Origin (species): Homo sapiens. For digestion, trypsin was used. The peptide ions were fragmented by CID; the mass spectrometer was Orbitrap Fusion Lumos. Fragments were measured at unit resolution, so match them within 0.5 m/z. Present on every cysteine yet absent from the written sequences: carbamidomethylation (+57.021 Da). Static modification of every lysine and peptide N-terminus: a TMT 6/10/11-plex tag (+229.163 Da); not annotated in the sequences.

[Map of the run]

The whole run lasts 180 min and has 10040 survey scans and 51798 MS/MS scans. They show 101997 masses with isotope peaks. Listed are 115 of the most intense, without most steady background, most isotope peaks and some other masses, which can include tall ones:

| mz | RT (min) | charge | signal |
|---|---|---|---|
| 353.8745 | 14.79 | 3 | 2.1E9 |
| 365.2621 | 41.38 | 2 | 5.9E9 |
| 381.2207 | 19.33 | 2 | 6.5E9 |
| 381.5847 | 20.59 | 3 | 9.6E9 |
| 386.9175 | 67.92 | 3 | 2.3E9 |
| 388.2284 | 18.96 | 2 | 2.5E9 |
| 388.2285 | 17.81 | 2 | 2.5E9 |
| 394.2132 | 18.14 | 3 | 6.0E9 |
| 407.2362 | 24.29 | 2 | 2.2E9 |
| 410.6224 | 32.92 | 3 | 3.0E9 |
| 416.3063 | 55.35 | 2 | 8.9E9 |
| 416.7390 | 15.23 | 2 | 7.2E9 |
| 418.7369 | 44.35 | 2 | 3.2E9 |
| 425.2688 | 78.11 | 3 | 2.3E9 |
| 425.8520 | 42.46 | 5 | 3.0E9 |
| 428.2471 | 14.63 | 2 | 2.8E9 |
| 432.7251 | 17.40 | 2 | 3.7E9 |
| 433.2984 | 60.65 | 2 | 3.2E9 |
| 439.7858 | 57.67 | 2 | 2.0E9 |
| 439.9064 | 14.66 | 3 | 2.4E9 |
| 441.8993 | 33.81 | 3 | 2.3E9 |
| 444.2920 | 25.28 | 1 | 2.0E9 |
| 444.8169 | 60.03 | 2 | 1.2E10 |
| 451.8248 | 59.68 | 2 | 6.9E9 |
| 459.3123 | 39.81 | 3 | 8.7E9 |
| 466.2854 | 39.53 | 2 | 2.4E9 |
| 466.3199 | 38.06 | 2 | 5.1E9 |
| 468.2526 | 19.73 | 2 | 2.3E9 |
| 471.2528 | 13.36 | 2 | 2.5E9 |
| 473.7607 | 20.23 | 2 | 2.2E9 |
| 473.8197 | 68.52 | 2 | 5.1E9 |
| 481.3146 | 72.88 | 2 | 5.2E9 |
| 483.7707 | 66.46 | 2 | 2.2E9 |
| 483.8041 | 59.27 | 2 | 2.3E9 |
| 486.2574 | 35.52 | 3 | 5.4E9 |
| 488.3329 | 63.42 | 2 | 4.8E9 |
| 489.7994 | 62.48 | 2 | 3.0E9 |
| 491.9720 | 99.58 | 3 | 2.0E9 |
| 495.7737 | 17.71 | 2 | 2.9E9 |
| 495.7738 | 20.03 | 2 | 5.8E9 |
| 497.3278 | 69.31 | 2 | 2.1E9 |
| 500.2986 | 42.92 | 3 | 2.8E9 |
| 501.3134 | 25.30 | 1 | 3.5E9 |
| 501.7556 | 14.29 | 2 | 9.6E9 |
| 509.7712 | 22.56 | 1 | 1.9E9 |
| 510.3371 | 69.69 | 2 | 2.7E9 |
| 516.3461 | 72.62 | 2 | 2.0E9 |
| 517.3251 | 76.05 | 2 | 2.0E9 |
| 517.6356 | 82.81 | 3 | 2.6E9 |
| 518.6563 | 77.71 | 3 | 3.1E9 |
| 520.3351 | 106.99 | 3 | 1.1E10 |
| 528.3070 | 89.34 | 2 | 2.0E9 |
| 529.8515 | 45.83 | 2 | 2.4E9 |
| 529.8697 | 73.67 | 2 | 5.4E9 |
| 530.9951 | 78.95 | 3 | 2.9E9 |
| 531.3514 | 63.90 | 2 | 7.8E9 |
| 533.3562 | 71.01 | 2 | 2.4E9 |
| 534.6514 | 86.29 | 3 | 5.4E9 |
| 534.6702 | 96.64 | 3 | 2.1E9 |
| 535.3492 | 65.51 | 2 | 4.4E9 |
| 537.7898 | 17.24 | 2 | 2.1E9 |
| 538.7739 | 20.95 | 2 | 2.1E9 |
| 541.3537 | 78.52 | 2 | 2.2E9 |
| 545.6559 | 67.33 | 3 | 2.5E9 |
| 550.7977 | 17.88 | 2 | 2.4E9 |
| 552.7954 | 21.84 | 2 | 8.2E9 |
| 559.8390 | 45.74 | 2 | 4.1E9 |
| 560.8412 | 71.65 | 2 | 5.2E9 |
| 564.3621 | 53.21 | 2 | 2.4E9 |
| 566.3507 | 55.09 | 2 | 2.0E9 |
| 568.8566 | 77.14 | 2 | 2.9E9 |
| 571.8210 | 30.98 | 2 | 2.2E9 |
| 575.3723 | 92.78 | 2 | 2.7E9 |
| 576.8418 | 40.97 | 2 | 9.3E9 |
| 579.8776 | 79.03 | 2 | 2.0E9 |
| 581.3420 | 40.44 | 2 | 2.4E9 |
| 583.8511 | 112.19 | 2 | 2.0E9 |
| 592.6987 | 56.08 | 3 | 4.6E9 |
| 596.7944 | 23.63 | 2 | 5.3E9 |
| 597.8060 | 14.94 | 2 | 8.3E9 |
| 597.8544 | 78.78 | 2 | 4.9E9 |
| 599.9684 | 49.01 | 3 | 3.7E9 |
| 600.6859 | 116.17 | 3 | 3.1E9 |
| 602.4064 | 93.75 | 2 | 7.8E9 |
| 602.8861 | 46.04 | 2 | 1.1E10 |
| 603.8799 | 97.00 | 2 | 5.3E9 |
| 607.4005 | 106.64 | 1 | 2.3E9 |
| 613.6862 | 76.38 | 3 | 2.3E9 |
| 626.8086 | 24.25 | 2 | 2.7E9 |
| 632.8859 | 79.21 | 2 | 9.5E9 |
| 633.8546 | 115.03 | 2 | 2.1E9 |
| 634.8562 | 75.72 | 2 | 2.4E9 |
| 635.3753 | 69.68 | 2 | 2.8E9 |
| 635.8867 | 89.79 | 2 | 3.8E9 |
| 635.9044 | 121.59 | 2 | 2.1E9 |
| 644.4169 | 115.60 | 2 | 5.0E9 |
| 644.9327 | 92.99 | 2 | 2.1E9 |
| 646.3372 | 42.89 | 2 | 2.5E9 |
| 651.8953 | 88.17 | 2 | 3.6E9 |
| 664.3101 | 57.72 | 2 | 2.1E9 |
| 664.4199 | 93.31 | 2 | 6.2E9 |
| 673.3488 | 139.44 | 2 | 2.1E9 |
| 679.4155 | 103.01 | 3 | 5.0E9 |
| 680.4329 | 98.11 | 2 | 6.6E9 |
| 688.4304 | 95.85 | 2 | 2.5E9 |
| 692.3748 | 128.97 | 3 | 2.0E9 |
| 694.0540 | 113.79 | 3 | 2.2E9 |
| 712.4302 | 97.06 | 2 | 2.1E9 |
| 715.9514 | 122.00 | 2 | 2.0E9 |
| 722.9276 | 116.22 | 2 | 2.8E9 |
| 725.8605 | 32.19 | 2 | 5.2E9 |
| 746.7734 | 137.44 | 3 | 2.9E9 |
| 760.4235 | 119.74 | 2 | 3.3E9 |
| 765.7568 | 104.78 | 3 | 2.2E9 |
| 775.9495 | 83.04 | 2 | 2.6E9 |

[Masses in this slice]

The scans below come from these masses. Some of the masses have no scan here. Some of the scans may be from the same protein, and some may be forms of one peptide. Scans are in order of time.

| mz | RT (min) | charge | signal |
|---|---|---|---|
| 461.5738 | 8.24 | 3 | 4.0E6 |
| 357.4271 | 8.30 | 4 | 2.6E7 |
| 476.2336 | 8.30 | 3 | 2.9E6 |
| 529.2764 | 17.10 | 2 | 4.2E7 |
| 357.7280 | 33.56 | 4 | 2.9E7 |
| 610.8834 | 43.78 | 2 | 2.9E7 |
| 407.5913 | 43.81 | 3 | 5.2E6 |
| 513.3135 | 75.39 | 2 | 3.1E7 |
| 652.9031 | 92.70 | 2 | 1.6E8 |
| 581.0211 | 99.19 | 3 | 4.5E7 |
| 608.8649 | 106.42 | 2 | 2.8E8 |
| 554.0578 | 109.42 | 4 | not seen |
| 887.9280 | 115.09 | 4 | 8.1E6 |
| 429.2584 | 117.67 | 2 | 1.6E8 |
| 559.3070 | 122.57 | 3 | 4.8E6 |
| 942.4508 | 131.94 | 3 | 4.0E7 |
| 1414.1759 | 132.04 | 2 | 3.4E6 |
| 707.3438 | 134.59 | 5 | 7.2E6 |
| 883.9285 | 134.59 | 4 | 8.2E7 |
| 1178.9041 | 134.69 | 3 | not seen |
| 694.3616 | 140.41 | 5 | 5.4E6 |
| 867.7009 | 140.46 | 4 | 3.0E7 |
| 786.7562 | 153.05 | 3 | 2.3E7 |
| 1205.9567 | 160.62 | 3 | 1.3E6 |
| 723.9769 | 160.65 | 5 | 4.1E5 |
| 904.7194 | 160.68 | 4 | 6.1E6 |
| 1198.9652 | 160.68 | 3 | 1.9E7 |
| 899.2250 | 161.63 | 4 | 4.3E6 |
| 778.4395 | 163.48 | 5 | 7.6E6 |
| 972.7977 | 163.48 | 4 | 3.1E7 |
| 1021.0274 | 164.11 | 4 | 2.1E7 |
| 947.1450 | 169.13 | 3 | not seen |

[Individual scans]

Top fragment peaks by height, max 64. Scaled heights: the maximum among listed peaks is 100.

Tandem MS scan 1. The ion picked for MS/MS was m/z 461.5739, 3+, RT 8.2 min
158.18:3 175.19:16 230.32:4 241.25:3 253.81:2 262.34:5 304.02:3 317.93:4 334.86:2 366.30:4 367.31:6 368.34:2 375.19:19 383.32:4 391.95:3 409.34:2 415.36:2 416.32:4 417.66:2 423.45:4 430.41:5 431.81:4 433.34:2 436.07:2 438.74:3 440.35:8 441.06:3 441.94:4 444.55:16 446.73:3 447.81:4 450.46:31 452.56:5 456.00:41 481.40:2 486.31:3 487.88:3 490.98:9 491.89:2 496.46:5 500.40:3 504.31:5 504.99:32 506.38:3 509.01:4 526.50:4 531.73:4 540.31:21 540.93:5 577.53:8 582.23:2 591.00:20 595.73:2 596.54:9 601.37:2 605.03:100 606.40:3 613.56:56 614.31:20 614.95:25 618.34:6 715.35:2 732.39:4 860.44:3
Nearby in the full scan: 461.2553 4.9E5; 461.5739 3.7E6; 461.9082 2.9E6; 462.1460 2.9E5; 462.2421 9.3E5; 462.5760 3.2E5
Annotation: 158.18 -> y(1)-NH3; 175.19 -> y(1); 367.31 -> b(1); 368.34 -> b(1) M+1; 375.19 -> y(3); 383.32 -> b(4)^2; 440.35 -> b(5)^2; 456.00 -> p-H2O^3; 504.31 -> y(4); 504.99 -> b(6)^2; 506.38 -> b(2)-NH3; 509.01 -> y(8)^2; 540.31 -> b(7)^2; 605.03 -> b(8)^2; 618.34 -> y(5); 732.39 -> y(6); 860.44 -> y(7)
Leading candidate: HRQNNEAER, confident
From: Ribosome-releasing factor 2, mitochondrial (GFM2, Q969S9)

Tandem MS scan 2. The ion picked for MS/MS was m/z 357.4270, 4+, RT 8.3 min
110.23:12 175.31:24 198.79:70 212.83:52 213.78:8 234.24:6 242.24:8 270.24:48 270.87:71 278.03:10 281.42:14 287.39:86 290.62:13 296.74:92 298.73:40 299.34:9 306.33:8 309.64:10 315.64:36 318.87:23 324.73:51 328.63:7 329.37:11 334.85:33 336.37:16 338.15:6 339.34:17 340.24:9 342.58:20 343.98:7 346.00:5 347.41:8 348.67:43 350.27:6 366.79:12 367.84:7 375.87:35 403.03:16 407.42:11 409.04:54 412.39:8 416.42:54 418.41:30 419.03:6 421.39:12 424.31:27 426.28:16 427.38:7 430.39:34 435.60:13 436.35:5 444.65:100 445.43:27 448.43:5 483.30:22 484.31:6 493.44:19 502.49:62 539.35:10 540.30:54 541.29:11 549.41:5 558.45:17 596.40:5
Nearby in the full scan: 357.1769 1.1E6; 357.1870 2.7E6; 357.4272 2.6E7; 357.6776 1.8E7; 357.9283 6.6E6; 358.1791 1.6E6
Annotation: 110.23 -> H immonium; 175.31 -> y(1); 212.83 -> b(2)^2; 242.24 -> y(5)^2; 270.24 -> b(3)^2; 270.87 -> y(6)^2; 287.39 -> b(1); 298.73 -> b(4)^2; 315.64 -> b(8)^3; 339.34 -> y(7)^2; 347.41 -> b(5)^2; 375.87 -> b(6)^2; 416.42 -> y(9)^2; 424.31 -> b(2); 426.28 -> y(4); 444.65 -> y(10)^2 or b(7)^2; 483.30 -> y(5); 484.31 -> y(5) M+1; 502.49 -> y(11)^2; 539.35 -> b(3); 540.30 -> y(6); 541.29 -> y(6) M+1; 549.41 -> b(11)-H2O^2; 558.45 -> b(11)^2; 596.40 -> b(4)
Leading candidate: GHDGPGHGGGGHR, confident
From: Serine/threonine-protein phosphatase 1 regulatory subunit 10 (PPP1R10, Q96QC0)

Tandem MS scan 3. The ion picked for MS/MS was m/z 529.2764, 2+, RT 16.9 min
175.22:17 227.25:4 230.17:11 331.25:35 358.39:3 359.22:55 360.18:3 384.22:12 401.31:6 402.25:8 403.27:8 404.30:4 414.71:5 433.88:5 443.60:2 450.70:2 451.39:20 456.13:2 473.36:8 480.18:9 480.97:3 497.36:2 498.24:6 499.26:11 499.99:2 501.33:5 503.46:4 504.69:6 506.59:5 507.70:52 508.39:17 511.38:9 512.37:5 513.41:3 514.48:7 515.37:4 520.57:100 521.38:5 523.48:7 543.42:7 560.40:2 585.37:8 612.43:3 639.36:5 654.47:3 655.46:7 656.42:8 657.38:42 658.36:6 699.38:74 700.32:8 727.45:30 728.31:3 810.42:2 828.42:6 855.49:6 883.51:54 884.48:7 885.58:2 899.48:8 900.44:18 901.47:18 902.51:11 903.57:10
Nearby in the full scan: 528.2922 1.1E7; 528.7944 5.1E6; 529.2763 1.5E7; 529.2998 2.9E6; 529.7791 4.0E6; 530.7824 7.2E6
Annotation: none made
Leading candidate: no peptide assigned

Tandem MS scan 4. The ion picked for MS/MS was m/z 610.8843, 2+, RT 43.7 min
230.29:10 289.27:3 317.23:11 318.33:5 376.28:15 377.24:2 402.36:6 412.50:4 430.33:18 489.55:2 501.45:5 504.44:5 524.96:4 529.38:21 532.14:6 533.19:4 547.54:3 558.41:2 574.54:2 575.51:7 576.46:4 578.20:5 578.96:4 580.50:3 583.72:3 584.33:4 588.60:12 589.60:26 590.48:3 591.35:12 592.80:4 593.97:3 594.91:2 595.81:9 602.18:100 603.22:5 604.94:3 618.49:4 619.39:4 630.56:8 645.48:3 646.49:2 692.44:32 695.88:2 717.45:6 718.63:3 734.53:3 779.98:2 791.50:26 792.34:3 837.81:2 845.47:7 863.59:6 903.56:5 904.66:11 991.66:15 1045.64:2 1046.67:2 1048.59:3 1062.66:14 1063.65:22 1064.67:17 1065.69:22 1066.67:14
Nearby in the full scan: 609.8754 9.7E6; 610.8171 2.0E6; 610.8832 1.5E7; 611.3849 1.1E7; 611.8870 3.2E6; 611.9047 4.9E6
Annotation: 289.27 -> a(1); 317.23 -> b(1); 376.28 -> y(1); 377.24 -> y(1) M+1; 402.36 -> a(2); 430.33 -> b(2); 501.45 -> a(3); 504.44 -> y(2); 529.38 -> b(3); 591.35 -> y(3); 602.18 -> p-H2O^2; 630.56 -> b(4); 692.44 -> y(4); 717.45 -> b(5); 718.63 -> b(5) M+1; 791.50 -> y(5); 792.34 -> y(5) M+1; 845.47 -> b(6); 904.66 -> y(6)
Leading candidate: SIVTSQK, confident
From: Protein TASOR (TASOR, Q9UK61)

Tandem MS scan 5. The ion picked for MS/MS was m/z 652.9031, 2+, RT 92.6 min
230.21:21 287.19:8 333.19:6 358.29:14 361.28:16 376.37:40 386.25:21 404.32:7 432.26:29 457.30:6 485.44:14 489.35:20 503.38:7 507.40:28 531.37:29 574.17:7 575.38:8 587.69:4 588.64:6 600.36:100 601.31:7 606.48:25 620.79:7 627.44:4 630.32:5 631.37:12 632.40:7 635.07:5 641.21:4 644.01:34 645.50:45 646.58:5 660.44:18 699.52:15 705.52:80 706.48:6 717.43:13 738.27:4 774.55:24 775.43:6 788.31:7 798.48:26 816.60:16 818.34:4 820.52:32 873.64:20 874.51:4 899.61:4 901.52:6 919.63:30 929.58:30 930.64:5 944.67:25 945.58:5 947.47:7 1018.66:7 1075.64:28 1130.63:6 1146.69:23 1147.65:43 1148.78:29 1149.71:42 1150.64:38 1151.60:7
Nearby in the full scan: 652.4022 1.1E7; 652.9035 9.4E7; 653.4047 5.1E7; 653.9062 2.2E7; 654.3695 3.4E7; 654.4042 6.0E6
Annotation: 287.19 -> b(1); 358.29 -> a(2) or y(1)-H2O; 376.37 -> y(1); 386.25 -> b(2); 457.30 -> a(3); 485.44 -> b(3); 489.35 -> y(2)-H2O; 507.40 -> y(2); 600.36 -> b(4); 601.31 -> b(4) M+1; 606.48 -> y(3); 644.01 -> p-H2O^2; 699.52 -> b(5); 705.52 -> y(4); 706.48 -> y(4) M+1; 798.48 -> b(6); 820.52 -> y(5); 919.63 -> y(6); 929.58 -> b(7); 930.64 -> b(7) M+1; 1018.66 -> y(7)
Leading candidate: GVVDVVMK, confident
From: Ribosome-releasing factor 2, mitochondrial (GFM2, Q969S9)

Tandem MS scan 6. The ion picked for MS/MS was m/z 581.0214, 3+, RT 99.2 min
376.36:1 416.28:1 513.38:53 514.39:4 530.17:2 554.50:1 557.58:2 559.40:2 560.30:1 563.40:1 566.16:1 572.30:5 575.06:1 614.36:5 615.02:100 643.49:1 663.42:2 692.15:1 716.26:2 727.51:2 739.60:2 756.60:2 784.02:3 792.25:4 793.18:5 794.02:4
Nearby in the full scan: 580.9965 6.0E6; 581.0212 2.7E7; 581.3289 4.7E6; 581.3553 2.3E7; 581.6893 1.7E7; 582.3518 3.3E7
Annotation: 513.38 -> y(4); 514.39 -> y(4) M+1; 615.02 -> b(7)^2; 727.51 -> b(9)^2; 784.02 -> b(10)^2
Leading candidate: WAVGIKDPQIR, confident
From: Lysine-specific demethylase 2A (KDM2A, Q9Y2K7)

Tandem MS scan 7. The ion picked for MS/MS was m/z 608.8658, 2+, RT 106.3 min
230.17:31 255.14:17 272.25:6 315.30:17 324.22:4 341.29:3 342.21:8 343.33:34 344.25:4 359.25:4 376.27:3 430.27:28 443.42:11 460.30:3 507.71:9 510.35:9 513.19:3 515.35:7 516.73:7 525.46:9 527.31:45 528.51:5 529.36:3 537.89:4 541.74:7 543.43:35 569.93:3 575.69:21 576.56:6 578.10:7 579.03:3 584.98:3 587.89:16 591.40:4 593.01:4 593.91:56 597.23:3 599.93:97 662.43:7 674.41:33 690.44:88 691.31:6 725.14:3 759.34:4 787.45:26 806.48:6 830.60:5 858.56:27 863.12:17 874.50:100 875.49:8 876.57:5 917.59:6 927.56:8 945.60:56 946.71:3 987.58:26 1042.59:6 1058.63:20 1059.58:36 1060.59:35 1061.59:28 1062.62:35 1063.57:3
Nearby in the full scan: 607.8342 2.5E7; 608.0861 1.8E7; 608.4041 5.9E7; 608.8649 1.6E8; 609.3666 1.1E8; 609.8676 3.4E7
Annotation: 255.14 -> y(2)-NH3 or y(5)-H2O^2; 272.25 -> y(2); 315.30 -> a(1); 341.29 -> y(3)-H2O; 342.21 -> y(3)-NH3; 343.33 -> b(1); 359.25 -> y(3); 430.27 -> y(4) or b(2); 510.35 -> y(5)-NH3; 515.35 -> a(3); 525.46 -> b(3)-H2O; 527.31 -> y(5); 528.51 -> y(5) M+1; 543.43 -> b(3); 599.93 -> p-H2O^2; 662.43 -> a(4); 674.41 -> y(6); 690.44 -> b(4); 691.31 -> b(4) M+1; 787.45 -> y(7); 830.60 -> a(6); 858.56 -> b(6); 874.50 -> y(8); 875.49 -> y(8) M+1; 917.59 -> a(7); 927.56 -> b(7)-H2O; 945.60 -> b(7); 946.71 -> b(7) M+1; 1042.59 -> b(8)
Leading candidate: LSLFPASPR, confident
From: Pleckstrin homology-like domain family A member 2 (PHLDA2, Q53GA4)

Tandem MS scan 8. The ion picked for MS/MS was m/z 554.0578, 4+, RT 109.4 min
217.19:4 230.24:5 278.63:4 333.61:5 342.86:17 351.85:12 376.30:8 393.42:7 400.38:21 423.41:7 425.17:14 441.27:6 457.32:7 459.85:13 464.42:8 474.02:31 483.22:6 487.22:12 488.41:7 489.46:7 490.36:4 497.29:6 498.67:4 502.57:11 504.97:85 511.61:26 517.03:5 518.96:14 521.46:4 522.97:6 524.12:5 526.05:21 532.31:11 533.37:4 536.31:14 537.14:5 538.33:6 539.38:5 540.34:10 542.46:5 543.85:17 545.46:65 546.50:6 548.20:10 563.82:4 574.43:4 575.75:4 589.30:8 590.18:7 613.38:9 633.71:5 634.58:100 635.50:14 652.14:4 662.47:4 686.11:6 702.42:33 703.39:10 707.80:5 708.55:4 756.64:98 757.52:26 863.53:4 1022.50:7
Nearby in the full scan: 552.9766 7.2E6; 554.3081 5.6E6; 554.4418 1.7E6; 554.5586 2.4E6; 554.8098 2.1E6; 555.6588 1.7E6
Annotation: 351.85 -> b(5)^2; 376.30 -> y(1); 400.38 -> b(2); 474.02 -> b(7)^2; 487.22 -> b(3); 489.46 -> y(2); 504.97 -> y(11)^3; 574.43 -> b(4); 613.38 -> y(4)-H2O; 634.58 -> y(9)^2; 702.42 -> b(5); 703.39 -> b(5) M+1; 756.64 -> y(11)^2
Leading candidate: GISSQPFPELHCAALK, confident
From: 26S proteasome non-ATPase regulatory subunit 5 (PSMD5, Q16401)

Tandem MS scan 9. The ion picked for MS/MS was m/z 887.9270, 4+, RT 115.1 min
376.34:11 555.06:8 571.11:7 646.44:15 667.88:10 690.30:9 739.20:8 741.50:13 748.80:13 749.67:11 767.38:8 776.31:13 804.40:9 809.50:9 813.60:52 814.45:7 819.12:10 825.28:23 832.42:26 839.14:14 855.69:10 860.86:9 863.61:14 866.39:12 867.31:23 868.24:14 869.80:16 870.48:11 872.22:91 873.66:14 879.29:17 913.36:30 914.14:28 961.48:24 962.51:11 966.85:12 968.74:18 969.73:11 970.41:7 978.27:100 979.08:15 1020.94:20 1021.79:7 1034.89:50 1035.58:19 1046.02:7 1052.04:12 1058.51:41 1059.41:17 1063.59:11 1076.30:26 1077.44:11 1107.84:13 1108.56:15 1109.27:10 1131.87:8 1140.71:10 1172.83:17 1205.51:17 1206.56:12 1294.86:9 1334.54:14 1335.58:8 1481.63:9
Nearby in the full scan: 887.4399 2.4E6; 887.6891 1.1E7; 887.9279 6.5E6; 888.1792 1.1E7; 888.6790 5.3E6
Annotation: 571.11 -> y(8)^2; 646.44 -> b(4); 690.30 -> y(16)^3; 804.40 -> a(6); 813.60 -> y(12)^2; 825.28 -> y(19)^3; 832.42 -> b(6); 863.61 -> y(20)^3; 870.48 -> y(13)^2; 961.48 -> b(7); 978.27 -> y(15)^2; 1034.89 -> y(16)^2; 1058.51 -> b(8)-H2O; 1059.41 -> b(8)-H2O M+1; 1108.56 -> y(17)^2; 1140.71 -> y(8); 1172.83 -> y(18)^2; 1205.51 -> b(9); 1206.56 -> b(9) M+1; 1294.86 -> y(20)^2; 1334.54 -> b(10); 1335.58 -> b(10) M+1; 1481.63 -> b(11)
Leading candidate: ATEDGEEDEEM[+15.9949]IESIENLEDLKGHSVR, confident
From: DNA replication licensing factor MCM2 (MCM2, P49736)

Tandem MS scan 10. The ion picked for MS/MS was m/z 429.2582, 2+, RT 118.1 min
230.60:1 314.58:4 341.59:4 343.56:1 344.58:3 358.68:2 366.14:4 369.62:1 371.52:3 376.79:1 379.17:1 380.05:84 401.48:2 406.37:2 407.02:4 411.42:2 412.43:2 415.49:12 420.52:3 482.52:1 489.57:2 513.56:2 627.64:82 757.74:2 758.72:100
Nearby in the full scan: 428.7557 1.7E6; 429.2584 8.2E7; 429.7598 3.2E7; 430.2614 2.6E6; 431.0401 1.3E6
Annotation: none made
Leading candidate: unassigned

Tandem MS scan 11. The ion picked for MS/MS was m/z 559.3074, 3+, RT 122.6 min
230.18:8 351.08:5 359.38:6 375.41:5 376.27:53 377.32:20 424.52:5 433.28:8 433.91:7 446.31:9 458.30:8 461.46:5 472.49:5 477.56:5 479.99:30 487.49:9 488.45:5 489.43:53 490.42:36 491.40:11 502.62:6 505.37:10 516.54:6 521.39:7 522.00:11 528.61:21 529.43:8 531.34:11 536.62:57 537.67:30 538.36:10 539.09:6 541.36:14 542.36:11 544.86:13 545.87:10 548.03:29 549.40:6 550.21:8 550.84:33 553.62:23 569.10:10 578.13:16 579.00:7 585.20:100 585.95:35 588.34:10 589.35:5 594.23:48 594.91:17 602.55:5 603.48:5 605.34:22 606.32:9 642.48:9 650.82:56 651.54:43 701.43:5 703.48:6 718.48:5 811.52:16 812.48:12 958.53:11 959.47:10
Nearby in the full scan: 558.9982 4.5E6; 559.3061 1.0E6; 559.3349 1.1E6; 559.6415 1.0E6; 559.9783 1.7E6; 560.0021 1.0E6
Annotation: 359.38 -> y(1)-NH3; 376.27 -> y(1); 433.28 -> y(5)^2; 479.99 -> b(6)^2; 490.42 -> y(2); 491.40 -> y(2) M+1; 521.39 -> a(3); 531.34 -> b(3)-H2O; 536.62 -> b(7)^2; 549.40 -> b(3); 553.62 -> p-H2O^3; 588.34 -> y(3)-NH3; 594.23 -> b(8)^2; 605.34 -> y(3); 606.32 -> y(3) M+1; 650.82 -> b(9)^2 or y(9)^2; 701.43 -> y(4)-NH3; 718.48 -> y(4); 811.52 -> b(5); 958.53 -> b(6)
Leading candidate: FDGYVFLDNK, confident
From: Regulator of nonsense transcripts 3B (UPF3B, Q9BZI7)

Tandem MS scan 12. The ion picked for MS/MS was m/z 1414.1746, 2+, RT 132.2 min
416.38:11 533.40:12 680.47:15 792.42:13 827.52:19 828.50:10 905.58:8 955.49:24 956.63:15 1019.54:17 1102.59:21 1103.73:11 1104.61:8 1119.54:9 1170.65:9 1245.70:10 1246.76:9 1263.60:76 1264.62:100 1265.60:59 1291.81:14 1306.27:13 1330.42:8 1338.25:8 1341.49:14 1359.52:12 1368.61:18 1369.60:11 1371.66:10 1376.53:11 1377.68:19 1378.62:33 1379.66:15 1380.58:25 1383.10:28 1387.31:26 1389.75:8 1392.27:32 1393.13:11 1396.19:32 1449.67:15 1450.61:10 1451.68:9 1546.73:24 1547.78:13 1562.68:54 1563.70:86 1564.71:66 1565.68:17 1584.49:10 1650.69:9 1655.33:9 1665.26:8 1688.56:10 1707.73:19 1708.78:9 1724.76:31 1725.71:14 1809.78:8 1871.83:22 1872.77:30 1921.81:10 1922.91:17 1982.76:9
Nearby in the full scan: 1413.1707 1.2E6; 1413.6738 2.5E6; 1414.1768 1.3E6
Annotation: 416.38 -> y(4); 533.40 -> b(3); 680.47 -> b(4); 792.42 -> y(7); 827.52 -> b(5); 828.50 -> b(5) M+1; 905.58 -> y(8); 955.49 -> b(6); 956.63 -> b(6) M+1; 1102.59 -> b(7); 1103.73 -> b(7) M+1; 1119.54 -> y(10); 1245.70 -> b(8)-NH3 or y(12)-H2O; 1263.60 -> y(12); 1377.68 -> b(9); 1378.62 -> y(13); 1379.66 -> y(13) M+1; 1449.67 -> y(14); 1450.61 -> y(14) M+1; 1546.73 -> y(15)-H2O or b(11)-NH3; 1563.70 -> b(11); 1564.71 -> y(15); 1565.68 -> y(15) M+1; 1650.69 -> b(12); 1707.73 -> b(13); 1708.78 -> b(13) M+1; 1724.76 -> y(16); 1725.71 -> y(16) M+1; 1871.83 -> y(17); 1872.77 -> y(17) M+1; 1921.81 -> b(15)
Leading candidate: TTTFFQFCN[+0.9840]ADSGTLLCTDVAAR picked at isotope +1, probable
From: ATP-dependent RNA helicase DDX18 (DDX18, Q9NVP1)

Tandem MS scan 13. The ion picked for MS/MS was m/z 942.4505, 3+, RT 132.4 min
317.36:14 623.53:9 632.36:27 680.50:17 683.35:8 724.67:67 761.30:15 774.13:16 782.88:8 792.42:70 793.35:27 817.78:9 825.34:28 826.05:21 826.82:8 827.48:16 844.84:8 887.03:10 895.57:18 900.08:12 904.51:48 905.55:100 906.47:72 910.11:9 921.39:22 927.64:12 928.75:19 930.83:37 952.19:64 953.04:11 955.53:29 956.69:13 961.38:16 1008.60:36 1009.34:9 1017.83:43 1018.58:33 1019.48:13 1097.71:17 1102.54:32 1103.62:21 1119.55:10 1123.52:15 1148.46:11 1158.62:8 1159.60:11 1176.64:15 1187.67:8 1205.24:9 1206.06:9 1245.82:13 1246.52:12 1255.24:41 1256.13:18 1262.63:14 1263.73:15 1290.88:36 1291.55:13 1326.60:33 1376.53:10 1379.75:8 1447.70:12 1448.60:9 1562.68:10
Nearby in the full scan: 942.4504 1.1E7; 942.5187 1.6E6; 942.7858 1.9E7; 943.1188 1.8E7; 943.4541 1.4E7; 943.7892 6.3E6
Annotation: 317.36 -> y(3); 623.53 -> y(12)-H2O^2; 632.36 -> y(6); 680.50 -> b(4); 792.42 -> y(7); 793.35 -> y(7) M+1; 825.34 -> b(12)^2; 827.48 -> b(5); 895.57 -> b(14)-H2O^2; 904.51 -> b(14)^2; 905.55 -> y(8); 906.47 -> y(8) M+1; 952.19 -> b(15)-H2O^2; 955.53 -> b(6); 956.69 -> b(6) M+1; 1008.60 -> b(16)-H2O^2; 1017.83 -> b(16)^2; 1018.58 -> y(9); 1019.48 -> y(9) M+1; 1097.71 -> b(17)^2; 1102.54 -> b(7); 1103.62 -> b(7) M+1; 1119.55 -> y(10); 1158.62 -> y(11)-H2O; 1159.60 -> y(11)-NH3; 1176.64 -> y(11); 1255.24 -> b(20)^2; 1262.63 -> b(8); 1263.73 -> y(12); 1290.88 -> b(21)^2; 1326.60 -> b(22)^2; 1447.70 -> b(10); 1448.60 -> b(10) M+1; 1562.68 -> b(11)
Leading candidate: TTTFFQFCNADSGTLLCTDVAAR, confident
From: ATP-dependent RNA helicase DDX18 (DDX18, Q9NVP1)

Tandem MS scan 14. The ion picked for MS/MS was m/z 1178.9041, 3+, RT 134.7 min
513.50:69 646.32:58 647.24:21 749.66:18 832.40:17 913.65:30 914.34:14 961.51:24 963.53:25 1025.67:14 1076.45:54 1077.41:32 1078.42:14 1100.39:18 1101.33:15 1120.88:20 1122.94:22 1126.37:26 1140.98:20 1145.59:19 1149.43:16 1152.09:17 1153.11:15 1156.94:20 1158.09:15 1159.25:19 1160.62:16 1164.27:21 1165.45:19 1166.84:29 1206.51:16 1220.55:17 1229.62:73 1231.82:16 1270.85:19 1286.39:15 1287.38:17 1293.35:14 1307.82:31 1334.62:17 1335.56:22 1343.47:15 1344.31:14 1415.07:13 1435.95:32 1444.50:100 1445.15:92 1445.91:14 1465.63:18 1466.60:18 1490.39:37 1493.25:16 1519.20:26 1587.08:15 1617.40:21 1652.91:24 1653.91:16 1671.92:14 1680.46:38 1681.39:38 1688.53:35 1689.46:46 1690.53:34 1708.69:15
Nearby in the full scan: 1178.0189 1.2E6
Annotation: 513.50 -> y(7)^2; 646.32 -> b(4); 647.24 -> b(4) M+1; 832.40 -> b(6); 913.65 -> y(14)^2; 961.51 -> b(7); 963.53 -> y(23)^3; 1025.67 -> y(7); 1076.45 -> b(8); 1077.41 -> b(8) M+1; 1100.39 -> y(17)^2; 1229.62 -> y(19)^2; 1334.62 -> b(10); 1444.50 -> y(23)^2; 1465.63 -> b(11); 1466.60 -> b(11) M+1; 1587.08 -> b(24)^2
Leading candidate: ATEDGEEDEEMIESIENLEDLKGHSVR picked at isotope +2, possible; alternatively ATEDGEEDEEMIESIEN[+0.9840]LEDLKGHSVR picked at isotope +1, possible
Deamidation and a 13C precursor both add about 1 Da.
From: DNA replication licensing factor MCM2 (MCM2, P49736)

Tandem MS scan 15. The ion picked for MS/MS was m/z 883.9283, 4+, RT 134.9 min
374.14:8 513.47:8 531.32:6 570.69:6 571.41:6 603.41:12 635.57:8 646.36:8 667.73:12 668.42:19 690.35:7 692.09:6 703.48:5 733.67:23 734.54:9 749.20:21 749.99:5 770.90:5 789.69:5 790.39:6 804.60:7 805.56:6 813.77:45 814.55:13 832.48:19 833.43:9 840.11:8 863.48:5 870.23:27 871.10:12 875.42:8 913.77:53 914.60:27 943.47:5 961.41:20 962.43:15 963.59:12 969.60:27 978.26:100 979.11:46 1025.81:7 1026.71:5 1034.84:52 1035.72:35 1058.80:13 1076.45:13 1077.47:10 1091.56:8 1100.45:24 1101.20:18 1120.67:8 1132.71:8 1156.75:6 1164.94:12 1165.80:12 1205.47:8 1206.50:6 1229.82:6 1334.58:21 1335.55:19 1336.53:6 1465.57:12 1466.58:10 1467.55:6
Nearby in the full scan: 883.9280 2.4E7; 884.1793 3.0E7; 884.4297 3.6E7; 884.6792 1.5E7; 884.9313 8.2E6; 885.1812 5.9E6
Compared with scan 9, the neutral mass is about 15.99 Da lighter. Shared peaks include scan 9's b(6), b(7), b(9), b(10), y(13)^2, y(15)^2, y(16)^2 and y(16)^3. Shifted by that mass, divided by the ion's charge: scan 9's b(11) to 1465.57, y(17)^2 to 1100.45, y(18)^2 to 1164.94.
Annotation: 513.47 -> y(7)^2; 531.32 -> b(3); 603.41 -> b(9)^2 or y(14)-H2O^3; 635.57 -> y(9)^2; 646.36 -> b(4); 667.73 -> b(10)^2; 690.35 -> y(16)^3; 692.09 -> y(10)^2; 703.48 -> b(5); 749.20 -> y(11)^2; 813.77 -> y(12)^2 or y(19)-H2O^3; 832.48 -> b(6); 833.43 -> b(6) M+1; 870.23 -> y(13)^2; 913.77 -> y(14)^2; 943.47 -> b(7)-H2O; 961.41 -> b(7); 962.43 -> b(7) M+1; 978.26 -> y(15)^2; 1034.84 -> y(16)^2; 1076.45 -> b(8); 1077.47 -> b(8) M+1; 1091.56 -> y(17)-NH3^2 or y(17)-H2O^2; 1100.45 -> y(17)^2; 1132.71 -> b(18)^2; 1164.94 -> y(18)^2; 1205.47 -> b(9); 1206.50 -> b(9) M+1; 1334.58 -> b(10); 1335.55 -> b(10) M+1; 1465.57 -> b(11); 1466.58 -> b(11) M+1
Leading candidate: ATEDGEEDEEMIESIENLEDLKGHSVR, confident
From: DNA replication licensing factor MCM2 (MCM2, P49736)

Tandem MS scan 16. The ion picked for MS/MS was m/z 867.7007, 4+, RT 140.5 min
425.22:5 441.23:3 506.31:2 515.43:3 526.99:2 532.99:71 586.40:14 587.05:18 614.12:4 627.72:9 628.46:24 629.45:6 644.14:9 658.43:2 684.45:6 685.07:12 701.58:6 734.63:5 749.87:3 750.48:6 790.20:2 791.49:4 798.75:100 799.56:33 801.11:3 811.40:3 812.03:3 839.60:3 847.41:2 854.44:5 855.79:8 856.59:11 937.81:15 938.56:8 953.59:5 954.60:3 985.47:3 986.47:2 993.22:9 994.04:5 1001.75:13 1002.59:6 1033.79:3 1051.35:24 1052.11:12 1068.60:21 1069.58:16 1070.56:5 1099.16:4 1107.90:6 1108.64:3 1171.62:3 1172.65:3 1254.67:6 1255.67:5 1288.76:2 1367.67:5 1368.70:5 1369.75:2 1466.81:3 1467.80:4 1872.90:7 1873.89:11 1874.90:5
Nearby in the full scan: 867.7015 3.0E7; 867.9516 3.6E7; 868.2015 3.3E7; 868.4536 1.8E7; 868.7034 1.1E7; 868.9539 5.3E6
Annotation: 425.22 -> y(3); 515.43 -> b(3); 586.40 -> y(7)^2; 628.46 -> b(4); 629.45 -> b(4) M+1; 644.14 -> y(8)^2; 749.87 -> y(10)^2; 798.75 -> y(11)^2; 854.44 -> b(6); 855.79 -> y(12)^2; 937.81 -> y(13)^2; 953.59 -> b(7); 954.60 -> b(7) M+1; 993.22 -> y(14)-NH3^2; 1001.75 -> y(14)^2; 1051.35 -> y(15)^2; 1068.60 -> b(8); 1069.58 -> b(8) M+1; 1171.62 -> y(7); 1172.65 -> y(7) M+1; 1254.67 -> b(9); 1255.67 -> b(9) M+1; 1466.81 -> b(11); 1872.90 -> b(14); 1873.89 -> y(13); 1874.90 -> y(13) M+1
Leading candidate: GLDIPEVDWIVQYDPPDDPKEYIHR, confident
From: ATP-dependent RNA helicase DDX18 (DDX18, Q9NVP1)

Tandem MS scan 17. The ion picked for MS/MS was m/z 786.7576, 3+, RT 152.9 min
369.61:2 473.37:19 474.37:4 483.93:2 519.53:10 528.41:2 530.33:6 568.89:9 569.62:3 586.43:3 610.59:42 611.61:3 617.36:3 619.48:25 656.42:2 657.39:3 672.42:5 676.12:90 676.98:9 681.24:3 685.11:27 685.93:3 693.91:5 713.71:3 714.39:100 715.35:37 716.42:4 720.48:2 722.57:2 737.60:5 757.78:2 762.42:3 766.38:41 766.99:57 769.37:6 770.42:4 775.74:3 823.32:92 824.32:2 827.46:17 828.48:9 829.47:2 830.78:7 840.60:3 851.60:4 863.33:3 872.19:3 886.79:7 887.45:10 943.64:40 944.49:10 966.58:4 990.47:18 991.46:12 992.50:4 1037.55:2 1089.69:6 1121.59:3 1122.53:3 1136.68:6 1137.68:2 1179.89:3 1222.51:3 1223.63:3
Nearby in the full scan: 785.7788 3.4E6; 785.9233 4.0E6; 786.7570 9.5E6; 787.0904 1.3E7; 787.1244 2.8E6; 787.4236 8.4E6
Annotation: 519.53 -> b(8)^2; 528.41 -> b(3); 530.33 -> y(4); 568.89 -> b(9)^2; 610.59 -> b(10)-H2O^2; 617.36 -> y(5); 619.48 -> b(10)^2; 676.12 -> b(11)-H2O^2; 685.11 -> b(11)^2; 714.39 -> y(6); 715.35 -> y(6) M+1; 720.48 -> b(5)-H2O; 766.38 -> b(12)^2; 823.32 -> b(13)^2; 827.46 -> y(7); 828.48 -> y(7) M+1; 851.60 -> b(6); 966.58 -> b(7); 990.47 -> y(8); 991.46 -> y(8) M+1; 1121.59 -> y(9); 1136.68 -> b(9); 1137.68 -> b(9) M+1; 1222.51 -> y(10); 1223.63 -> y(10) M+1
Leading candidate: GIQPLLDAVTMYLPSPEER, confident
From: Ribosome-releasing factor 2, mitochondrial (GFM2, Q969S9)

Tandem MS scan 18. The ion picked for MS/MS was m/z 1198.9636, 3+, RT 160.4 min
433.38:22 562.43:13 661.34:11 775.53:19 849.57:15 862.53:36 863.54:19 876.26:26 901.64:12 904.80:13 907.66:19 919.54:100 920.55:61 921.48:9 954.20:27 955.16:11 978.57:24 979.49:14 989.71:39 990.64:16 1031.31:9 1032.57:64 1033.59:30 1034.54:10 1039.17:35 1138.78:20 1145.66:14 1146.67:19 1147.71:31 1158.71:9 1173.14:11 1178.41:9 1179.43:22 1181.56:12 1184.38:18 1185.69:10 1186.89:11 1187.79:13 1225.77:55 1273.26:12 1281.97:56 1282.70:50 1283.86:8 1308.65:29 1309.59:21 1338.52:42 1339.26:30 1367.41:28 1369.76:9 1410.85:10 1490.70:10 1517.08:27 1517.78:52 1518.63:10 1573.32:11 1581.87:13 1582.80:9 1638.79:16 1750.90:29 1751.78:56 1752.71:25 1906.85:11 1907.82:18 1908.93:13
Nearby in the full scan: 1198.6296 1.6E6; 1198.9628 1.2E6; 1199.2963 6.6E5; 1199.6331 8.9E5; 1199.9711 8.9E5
Annotation: 433.38 -> y(2); 562.43 -> y(3); 661.34 -> y(4); 775.53 -> y(5); 849.57 -> b(5); 862.53 -> y(6); 863.54 -> y(6) M+1; 919.54 -> y(7); 920.55 -> y(7) M+1; 978.57 -> b(6); 979.49 -> b(6) M+1; 989.71 -> b(16)^2; 1032.57 -> y(8); 1033.59 -> y(8) M+1; 1138.78 -> b(19)-H2O^2; 1145.66 -> y(9); 1147.71 -> b(19)^2; 1185.69 -> y(10)-NH3; 1225.77 -> b(21)^2; 1273.26 -> b(22)-H2O^2; 1281.97 -> b(22)^2; 1338.52 -> b(23)^2; 1367.41 -> b(24)^2; 1410.85 -> b(25)^2; 1490.70 -> b(11)-NH3; 1517.78 -> y(13); 1518.63 -> y(13) M+1; 1581.87 -> b(28)^2; 1638.79 -> b(12); 1751.78 -> b(13); 1752.71 -> b(13) M+1; 1907.82 -> b(15); 1908.93 -> b(15) M+1
Leading candidate: VFEMIESQ[+0.9840]DPTMIGVAVDTVGILGSNVEGK, likely
From: 26S proteasome non-ATPase regulatory subunit 5 (PSMD5, Q16401), if the peptide is right

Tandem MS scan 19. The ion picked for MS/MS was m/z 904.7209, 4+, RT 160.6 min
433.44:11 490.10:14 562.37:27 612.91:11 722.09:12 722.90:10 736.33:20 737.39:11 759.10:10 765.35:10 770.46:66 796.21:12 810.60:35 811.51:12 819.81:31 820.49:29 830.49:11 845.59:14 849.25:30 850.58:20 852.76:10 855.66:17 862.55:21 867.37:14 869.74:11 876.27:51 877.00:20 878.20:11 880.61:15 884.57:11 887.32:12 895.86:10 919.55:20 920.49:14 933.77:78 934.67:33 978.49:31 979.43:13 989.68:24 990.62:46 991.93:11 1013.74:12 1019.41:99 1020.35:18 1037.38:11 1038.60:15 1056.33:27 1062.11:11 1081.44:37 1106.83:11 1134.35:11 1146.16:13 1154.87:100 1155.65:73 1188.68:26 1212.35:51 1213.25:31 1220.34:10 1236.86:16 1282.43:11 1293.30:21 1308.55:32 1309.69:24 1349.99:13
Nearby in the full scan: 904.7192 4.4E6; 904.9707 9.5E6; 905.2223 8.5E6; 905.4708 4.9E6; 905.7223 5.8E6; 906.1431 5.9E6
Annotation: 433.44 -> y(2); 562.37 -> y(3); 736.33 -> b(4); 737.39 -> b(4) M+1; 770.46 -> y(13)^2; 849.25 -> b(5); 855.66 -> y(15)^2; 862.55 -> y(6); 919.55 -> y(7); 920.49 -> y(7) M+1; 933.77 -> y(17)^2; 978.49 -> b(6); 979.43 -> b(6) M+1; 989.68 -> b(16)^2; 1154.87 -> y(21)^2; 1212.35 -> y(22)^2; 1308.55 -> b(9); 1309.69 -> b(9) M+1
Leading candidate: VFEMIESQDPTMIGVAVDTVGILGSNVEGK and a sodium ion in place of a proton (+21.982 Da), position not fixed by the fragments, probable
From: 26S proteasome non-ATPase regulatory subunit 5 (PSMD5, Q16401)

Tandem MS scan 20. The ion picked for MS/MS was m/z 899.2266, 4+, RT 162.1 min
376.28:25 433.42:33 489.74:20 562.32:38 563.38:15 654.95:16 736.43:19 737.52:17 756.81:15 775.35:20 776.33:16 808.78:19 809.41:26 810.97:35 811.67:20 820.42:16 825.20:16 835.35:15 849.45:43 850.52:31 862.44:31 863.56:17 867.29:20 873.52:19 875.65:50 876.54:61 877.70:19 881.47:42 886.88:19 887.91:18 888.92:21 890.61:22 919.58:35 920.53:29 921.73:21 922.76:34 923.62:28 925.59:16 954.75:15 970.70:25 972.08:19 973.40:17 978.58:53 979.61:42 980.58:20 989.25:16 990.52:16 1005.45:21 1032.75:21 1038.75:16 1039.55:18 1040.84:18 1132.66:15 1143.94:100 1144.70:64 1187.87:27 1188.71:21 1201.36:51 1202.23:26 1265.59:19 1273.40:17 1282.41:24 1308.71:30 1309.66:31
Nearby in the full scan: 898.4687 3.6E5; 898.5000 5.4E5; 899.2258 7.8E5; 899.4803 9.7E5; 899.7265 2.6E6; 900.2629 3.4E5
Against scan 19, the neutral mass is about 21.98 Da lighter. Shared peaks include scan 19's b(4), b(5), b(6), y(2), y(3), y(6) and y(7). Moved by the same mass, divided by the ion's charge: scan 19's y(17)^2 to 922.76, y(21)^2 to 1143.94, y(22)^2 to 1201.36.
Annotation: 376.28 -> y(1); 433.42 -> y(2); 562.32 -> y(3); 563.38 -> y(3) M+1; 736.43 -> b(4); 775.35 -> y(5); 849.45 -> b(5); 862.44 -> y(6); 863.56 -> y(6) M+1; 919.58 -> y(7); 922.76 -> y(17)^2; 978.58 -> b(6); 1032.75 -> y(8); 1143.94 -> y(21)^2; 1201.36 -> y(22)^2; 1265.59 -> y(23)^2; 1308.71 -> b(9) or y(24)^2
Leading candidate: VFEMIESQDPTMIGVAVDTVGILGSNVEGK, confident
From: 26S proteasome non-ATPase regulatory subunit 5 (PSMD5, Q16401)

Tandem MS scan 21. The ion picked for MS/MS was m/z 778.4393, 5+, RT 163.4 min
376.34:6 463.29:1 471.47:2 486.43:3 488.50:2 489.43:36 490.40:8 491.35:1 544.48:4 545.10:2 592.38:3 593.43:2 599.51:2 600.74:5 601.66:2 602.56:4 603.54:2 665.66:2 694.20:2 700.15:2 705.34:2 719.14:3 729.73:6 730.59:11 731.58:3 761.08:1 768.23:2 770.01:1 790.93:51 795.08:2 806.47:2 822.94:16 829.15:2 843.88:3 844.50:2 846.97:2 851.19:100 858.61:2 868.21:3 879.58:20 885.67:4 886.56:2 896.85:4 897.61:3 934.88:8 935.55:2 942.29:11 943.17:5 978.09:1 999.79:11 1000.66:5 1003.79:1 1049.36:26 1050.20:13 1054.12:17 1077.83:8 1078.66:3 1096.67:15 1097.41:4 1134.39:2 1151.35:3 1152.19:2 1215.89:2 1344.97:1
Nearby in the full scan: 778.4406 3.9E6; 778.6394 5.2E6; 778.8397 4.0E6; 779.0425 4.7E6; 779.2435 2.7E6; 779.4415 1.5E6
Annotation: 376.34 -> y(1); 489.43 -> y(2); 490.40 -> y(2) M+1; 544.48 -> y(5)^2; 602.56 -> y(3); 603.54 -> y(3) M+1; 730.59 -> y(4); 731.58 -> y(4) M+1; 790.93 -> y(16)-H2O^3; 868.21 -> y(10)^2; 885.67 -> b(13)^2; 942.29 -> b(14)^2; 999.79 -> b(15)^2; 1049.36 -> b(16)^2; 1077.83 -> b(17)^2; 1096.67 -> b(24)^3 or y(24)-NH3^3; 1151.35 -> b(18)^2; 1215.89 -> b(19)^2
Leading candidate: NLQCLVIDEADRILDVGFEEELKQIIK, confident
From: ATP-dependent RNA helicase DDX18 (DDX18, Q9NVP1)

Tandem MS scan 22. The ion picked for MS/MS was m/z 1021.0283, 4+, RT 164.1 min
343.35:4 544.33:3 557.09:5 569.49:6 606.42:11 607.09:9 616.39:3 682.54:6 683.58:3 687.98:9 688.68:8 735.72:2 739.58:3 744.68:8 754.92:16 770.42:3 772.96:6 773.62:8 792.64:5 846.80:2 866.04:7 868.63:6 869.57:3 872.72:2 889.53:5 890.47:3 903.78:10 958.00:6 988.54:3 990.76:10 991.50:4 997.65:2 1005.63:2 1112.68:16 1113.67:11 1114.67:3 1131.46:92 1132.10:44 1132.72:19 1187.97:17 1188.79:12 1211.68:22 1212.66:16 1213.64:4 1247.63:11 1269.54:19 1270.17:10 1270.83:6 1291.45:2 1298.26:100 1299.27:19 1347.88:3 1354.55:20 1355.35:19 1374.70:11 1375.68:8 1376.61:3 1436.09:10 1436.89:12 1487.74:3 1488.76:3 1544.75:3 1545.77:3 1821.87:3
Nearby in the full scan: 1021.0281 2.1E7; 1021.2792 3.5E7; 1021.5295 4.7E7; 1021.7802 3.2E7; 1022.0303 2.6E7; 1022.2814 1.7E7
Annotation: 343.35 -> b(1); 569.49 -> b(3); 606.42 -> b(9)^2; 616.39 -> y(5); 682.54 -> b(4); 683.58 -> b(4) M+1; 687.98 -> b(10)^2; 739.58 -> b(5); 846.80 -> y(22)^3; 868.63 -> b(6); 869.57 -> b(6) M+1; 872.72 -> y(15)^2; 889.53 -> y(7); 890.47 -> y(7) M+1; 988.54 -> y(8); 990.76 -> y(17)^2 or y(26)^3; 997.65 -> b(7); 1112.68 -> b(8); 1113.67 -> b(8) M+1; 1131.46 -> y(20)^2; 1187.97 -> y(21)^2; 1211.68 -> b(9); 1212.66 -> b(9) M+1; 1269.54 -> y(22)^2; 1354.55 -> y(24)^2; 1374.70 -> b(10); 1375.68 -> b(10) M+1; 1436.09 -> y(25)^2; 1487.74 -> b(11); 1488.76 -> b(11) M+1; 1544.75 -> b(12); 1545.77 -> b(12) M+1
Leading candidate: IPELGEEDVYIGYLPLAHVLELSAELVCLSHGCR, confident
From: Fatty acid CoA ligase Acsl3 (ACSL3, O95573)

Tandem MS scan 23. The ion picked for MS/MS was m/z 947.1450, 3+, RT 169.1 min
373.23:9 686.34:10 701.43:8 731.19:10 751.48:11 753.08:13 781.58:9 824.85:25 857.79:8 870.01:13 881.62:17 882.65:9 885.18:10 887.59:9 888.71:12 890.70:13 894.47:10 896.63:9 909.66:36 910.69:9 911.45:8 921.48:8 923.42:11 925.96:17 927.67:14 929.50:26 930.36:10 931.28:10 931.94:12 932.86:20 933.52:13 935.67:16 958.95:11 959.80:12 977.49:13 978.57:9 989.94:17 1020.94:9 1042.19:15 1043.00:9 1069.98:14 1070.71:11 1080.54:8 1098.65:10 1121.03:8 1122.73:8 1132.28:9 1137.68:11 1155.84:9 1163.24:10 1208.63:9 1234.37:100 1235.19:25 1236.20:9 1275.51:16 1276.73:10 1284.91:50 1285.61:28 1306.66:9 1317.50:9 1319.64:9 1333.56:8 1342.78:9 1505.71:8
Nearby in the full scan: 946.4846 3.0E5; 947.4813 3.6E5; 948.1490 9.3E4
Annotation: 373.23 -> y(3); 701.43 -> y(6); 781.58 -> b(12)^2; 887.59 -> y(8); 927.67 -> b(14)^2; 933.52 -> y(16)^2; 1069.98 -> b(17)^2; 1121.03 -> b(18)^2; 1234.37 -> b(20)^2; 1284.91 -> b(21)^2; 1333.56 -> b(22)^2
Leading candidate: QLFIGGEACLWGEYVDATNLTPR, possible
From: Beta-hexosaminidase subunit beta (HEXB, P07686), if the peptide is right

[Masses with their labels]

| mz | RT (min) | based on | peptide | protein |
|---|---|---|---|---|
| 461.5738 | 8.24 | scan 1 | HRQNNEAER | GFM2 |
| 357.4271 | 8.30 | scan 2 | GHDGPGHGGGGHR | PPP1R10 |
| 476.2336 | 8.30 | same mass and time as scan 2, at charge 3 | GHDGPGHGGGGHR | PPP1R10 |
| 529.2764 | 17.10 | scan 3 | unknown | - |
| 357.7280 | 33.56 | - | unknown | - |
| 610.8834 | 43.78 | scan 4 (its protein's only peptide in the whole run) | SIVTSQK | TASOR (rests on one peptide) |
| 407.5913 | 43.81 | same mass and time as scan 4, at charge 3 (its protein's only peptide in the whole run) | SIVTSQK | TASOR (rests on one peptide) |
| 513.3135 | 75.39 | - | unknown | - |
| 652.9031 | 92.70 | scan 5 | GVVDVVMK | GFM2 |
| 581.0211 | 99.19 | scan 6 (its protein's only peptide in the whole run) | WAVGIKDPQIR | KDM2A (rests on one peptide) |
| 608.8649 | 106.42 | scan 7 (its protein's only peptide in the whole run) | LSLFPASPR | PHLDA2 (rests on one peptide) |
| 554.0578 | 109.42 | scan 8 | GISSQPFPELHCAALK | PSMD5 |
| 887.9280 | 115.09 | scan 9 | ATEDGEEDEEM[+15.9949]IESIENLEDLKGHSVR | MCM2 |
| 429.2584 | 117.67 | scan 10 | unknown | - |
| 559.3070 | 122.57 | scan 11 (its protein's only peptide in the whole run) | FDGYVFLDNK | UPF3B (rests on one peptide) |
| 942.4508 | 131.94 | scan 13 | TTTFFQFCNADSGTLLCTDVAAR | DDX18 |
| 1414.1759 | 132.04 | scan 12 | TTTFFQFCN[+0.9840]ADSGTLLCTDVAAR picked at isotope +1 | DDX18 |
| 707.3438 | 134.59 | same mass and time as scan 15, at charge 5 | ATEDGEEDEEMIESIENLEDLKGHSVR | MCM2 |
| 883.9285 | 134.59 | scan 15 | ATEDGEEDEEMIESIENLEDLKGHSVR | MCM2 |
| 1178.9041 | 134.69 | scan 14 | ATEDGEEDEEMIESIENLEDLKGHSVR picked at isotope +2 (uncertain) | MCM2 |
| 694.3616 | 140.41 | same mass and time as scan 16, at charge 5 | GLDIPEVDWIVQYDPPDDPKEYIHR | DDX18 |
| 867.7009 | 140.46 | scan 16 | GLDIPEVDWIVQYDPPDDPKEYIHR | DDX18 |
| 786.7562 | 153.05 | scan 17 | GIQPLLDAVTMYLPSPEER | GFM2 |
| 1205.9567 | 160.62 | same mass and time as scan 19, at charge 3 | VFEMIESQDPTMIGVAVDTVGILGSNVEGK + a sodium ion in place of a proton (+21.982 Da) (site open) | PSMD5 |
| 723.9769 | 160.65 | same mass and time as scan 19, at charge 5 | VFEMIESQDPTMIGVAVDTVGILGSNVEGK plus a sodium ion in place of a proton (+21.982 Da), site not determined | PSMD5 |
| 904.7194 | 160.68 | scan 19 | VFEMIESQDPTMIGVAVDTVGILGSNVEGK with a sodium ion in place of a proton (+21.982 Da) (unlocalised) | PSMD5 |
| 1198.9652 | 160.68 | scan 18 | VFEMIESQ[+0.9840]DPTMIGVAVDTVGILGSNVEGK (uncertain) | PSMD5, if the peptide is right |
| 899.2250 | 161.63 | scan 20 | VFEMIESQDPTMIGVAVDTVGILGSNVEGK | PSMD5 |
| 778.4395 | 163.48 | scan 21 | NLQCLVIDEADRILDVGFEEELKQIIK | DDX18 |
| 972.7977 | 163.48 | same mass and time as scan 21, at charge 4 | NLQCLVIDEADRILDVGFEEELKQIIK | DDX18 |
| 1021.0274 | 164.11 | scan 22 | IPELGEEDVYIGYLPLAHVLELSAELVCLSHGCR | ACSL3 |
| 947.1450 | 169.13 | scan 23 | QLFIGGEACLWGEYVDATNLTPR (uncertain) | HEXB, if the peptide is right |

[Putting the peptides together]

- Scans 1, 5 and 17: 3 peptides of Ribosome-releasing factor 2, mitochondrial (GFM2, Q969S9). These scans cover residues 234-241, 337-355 and 469-477 of its 779 residues.
- Scans 8, 19 and 20: 2 peptides of 26S proteasome non-ATPase regulatory subunit 5 (PSMD5, Q16401). These scans cover residues 300-329 and 401-416 of its 504 residues. Scan 18 may belong here too.
- Scans 12, 13, 16 and 21: 3 peptides of ATP-dependent RNA helicase DDX18 (DDX18, Q9NVP1). These scans cover residues 326-352 and 465-512 of its 670 residues.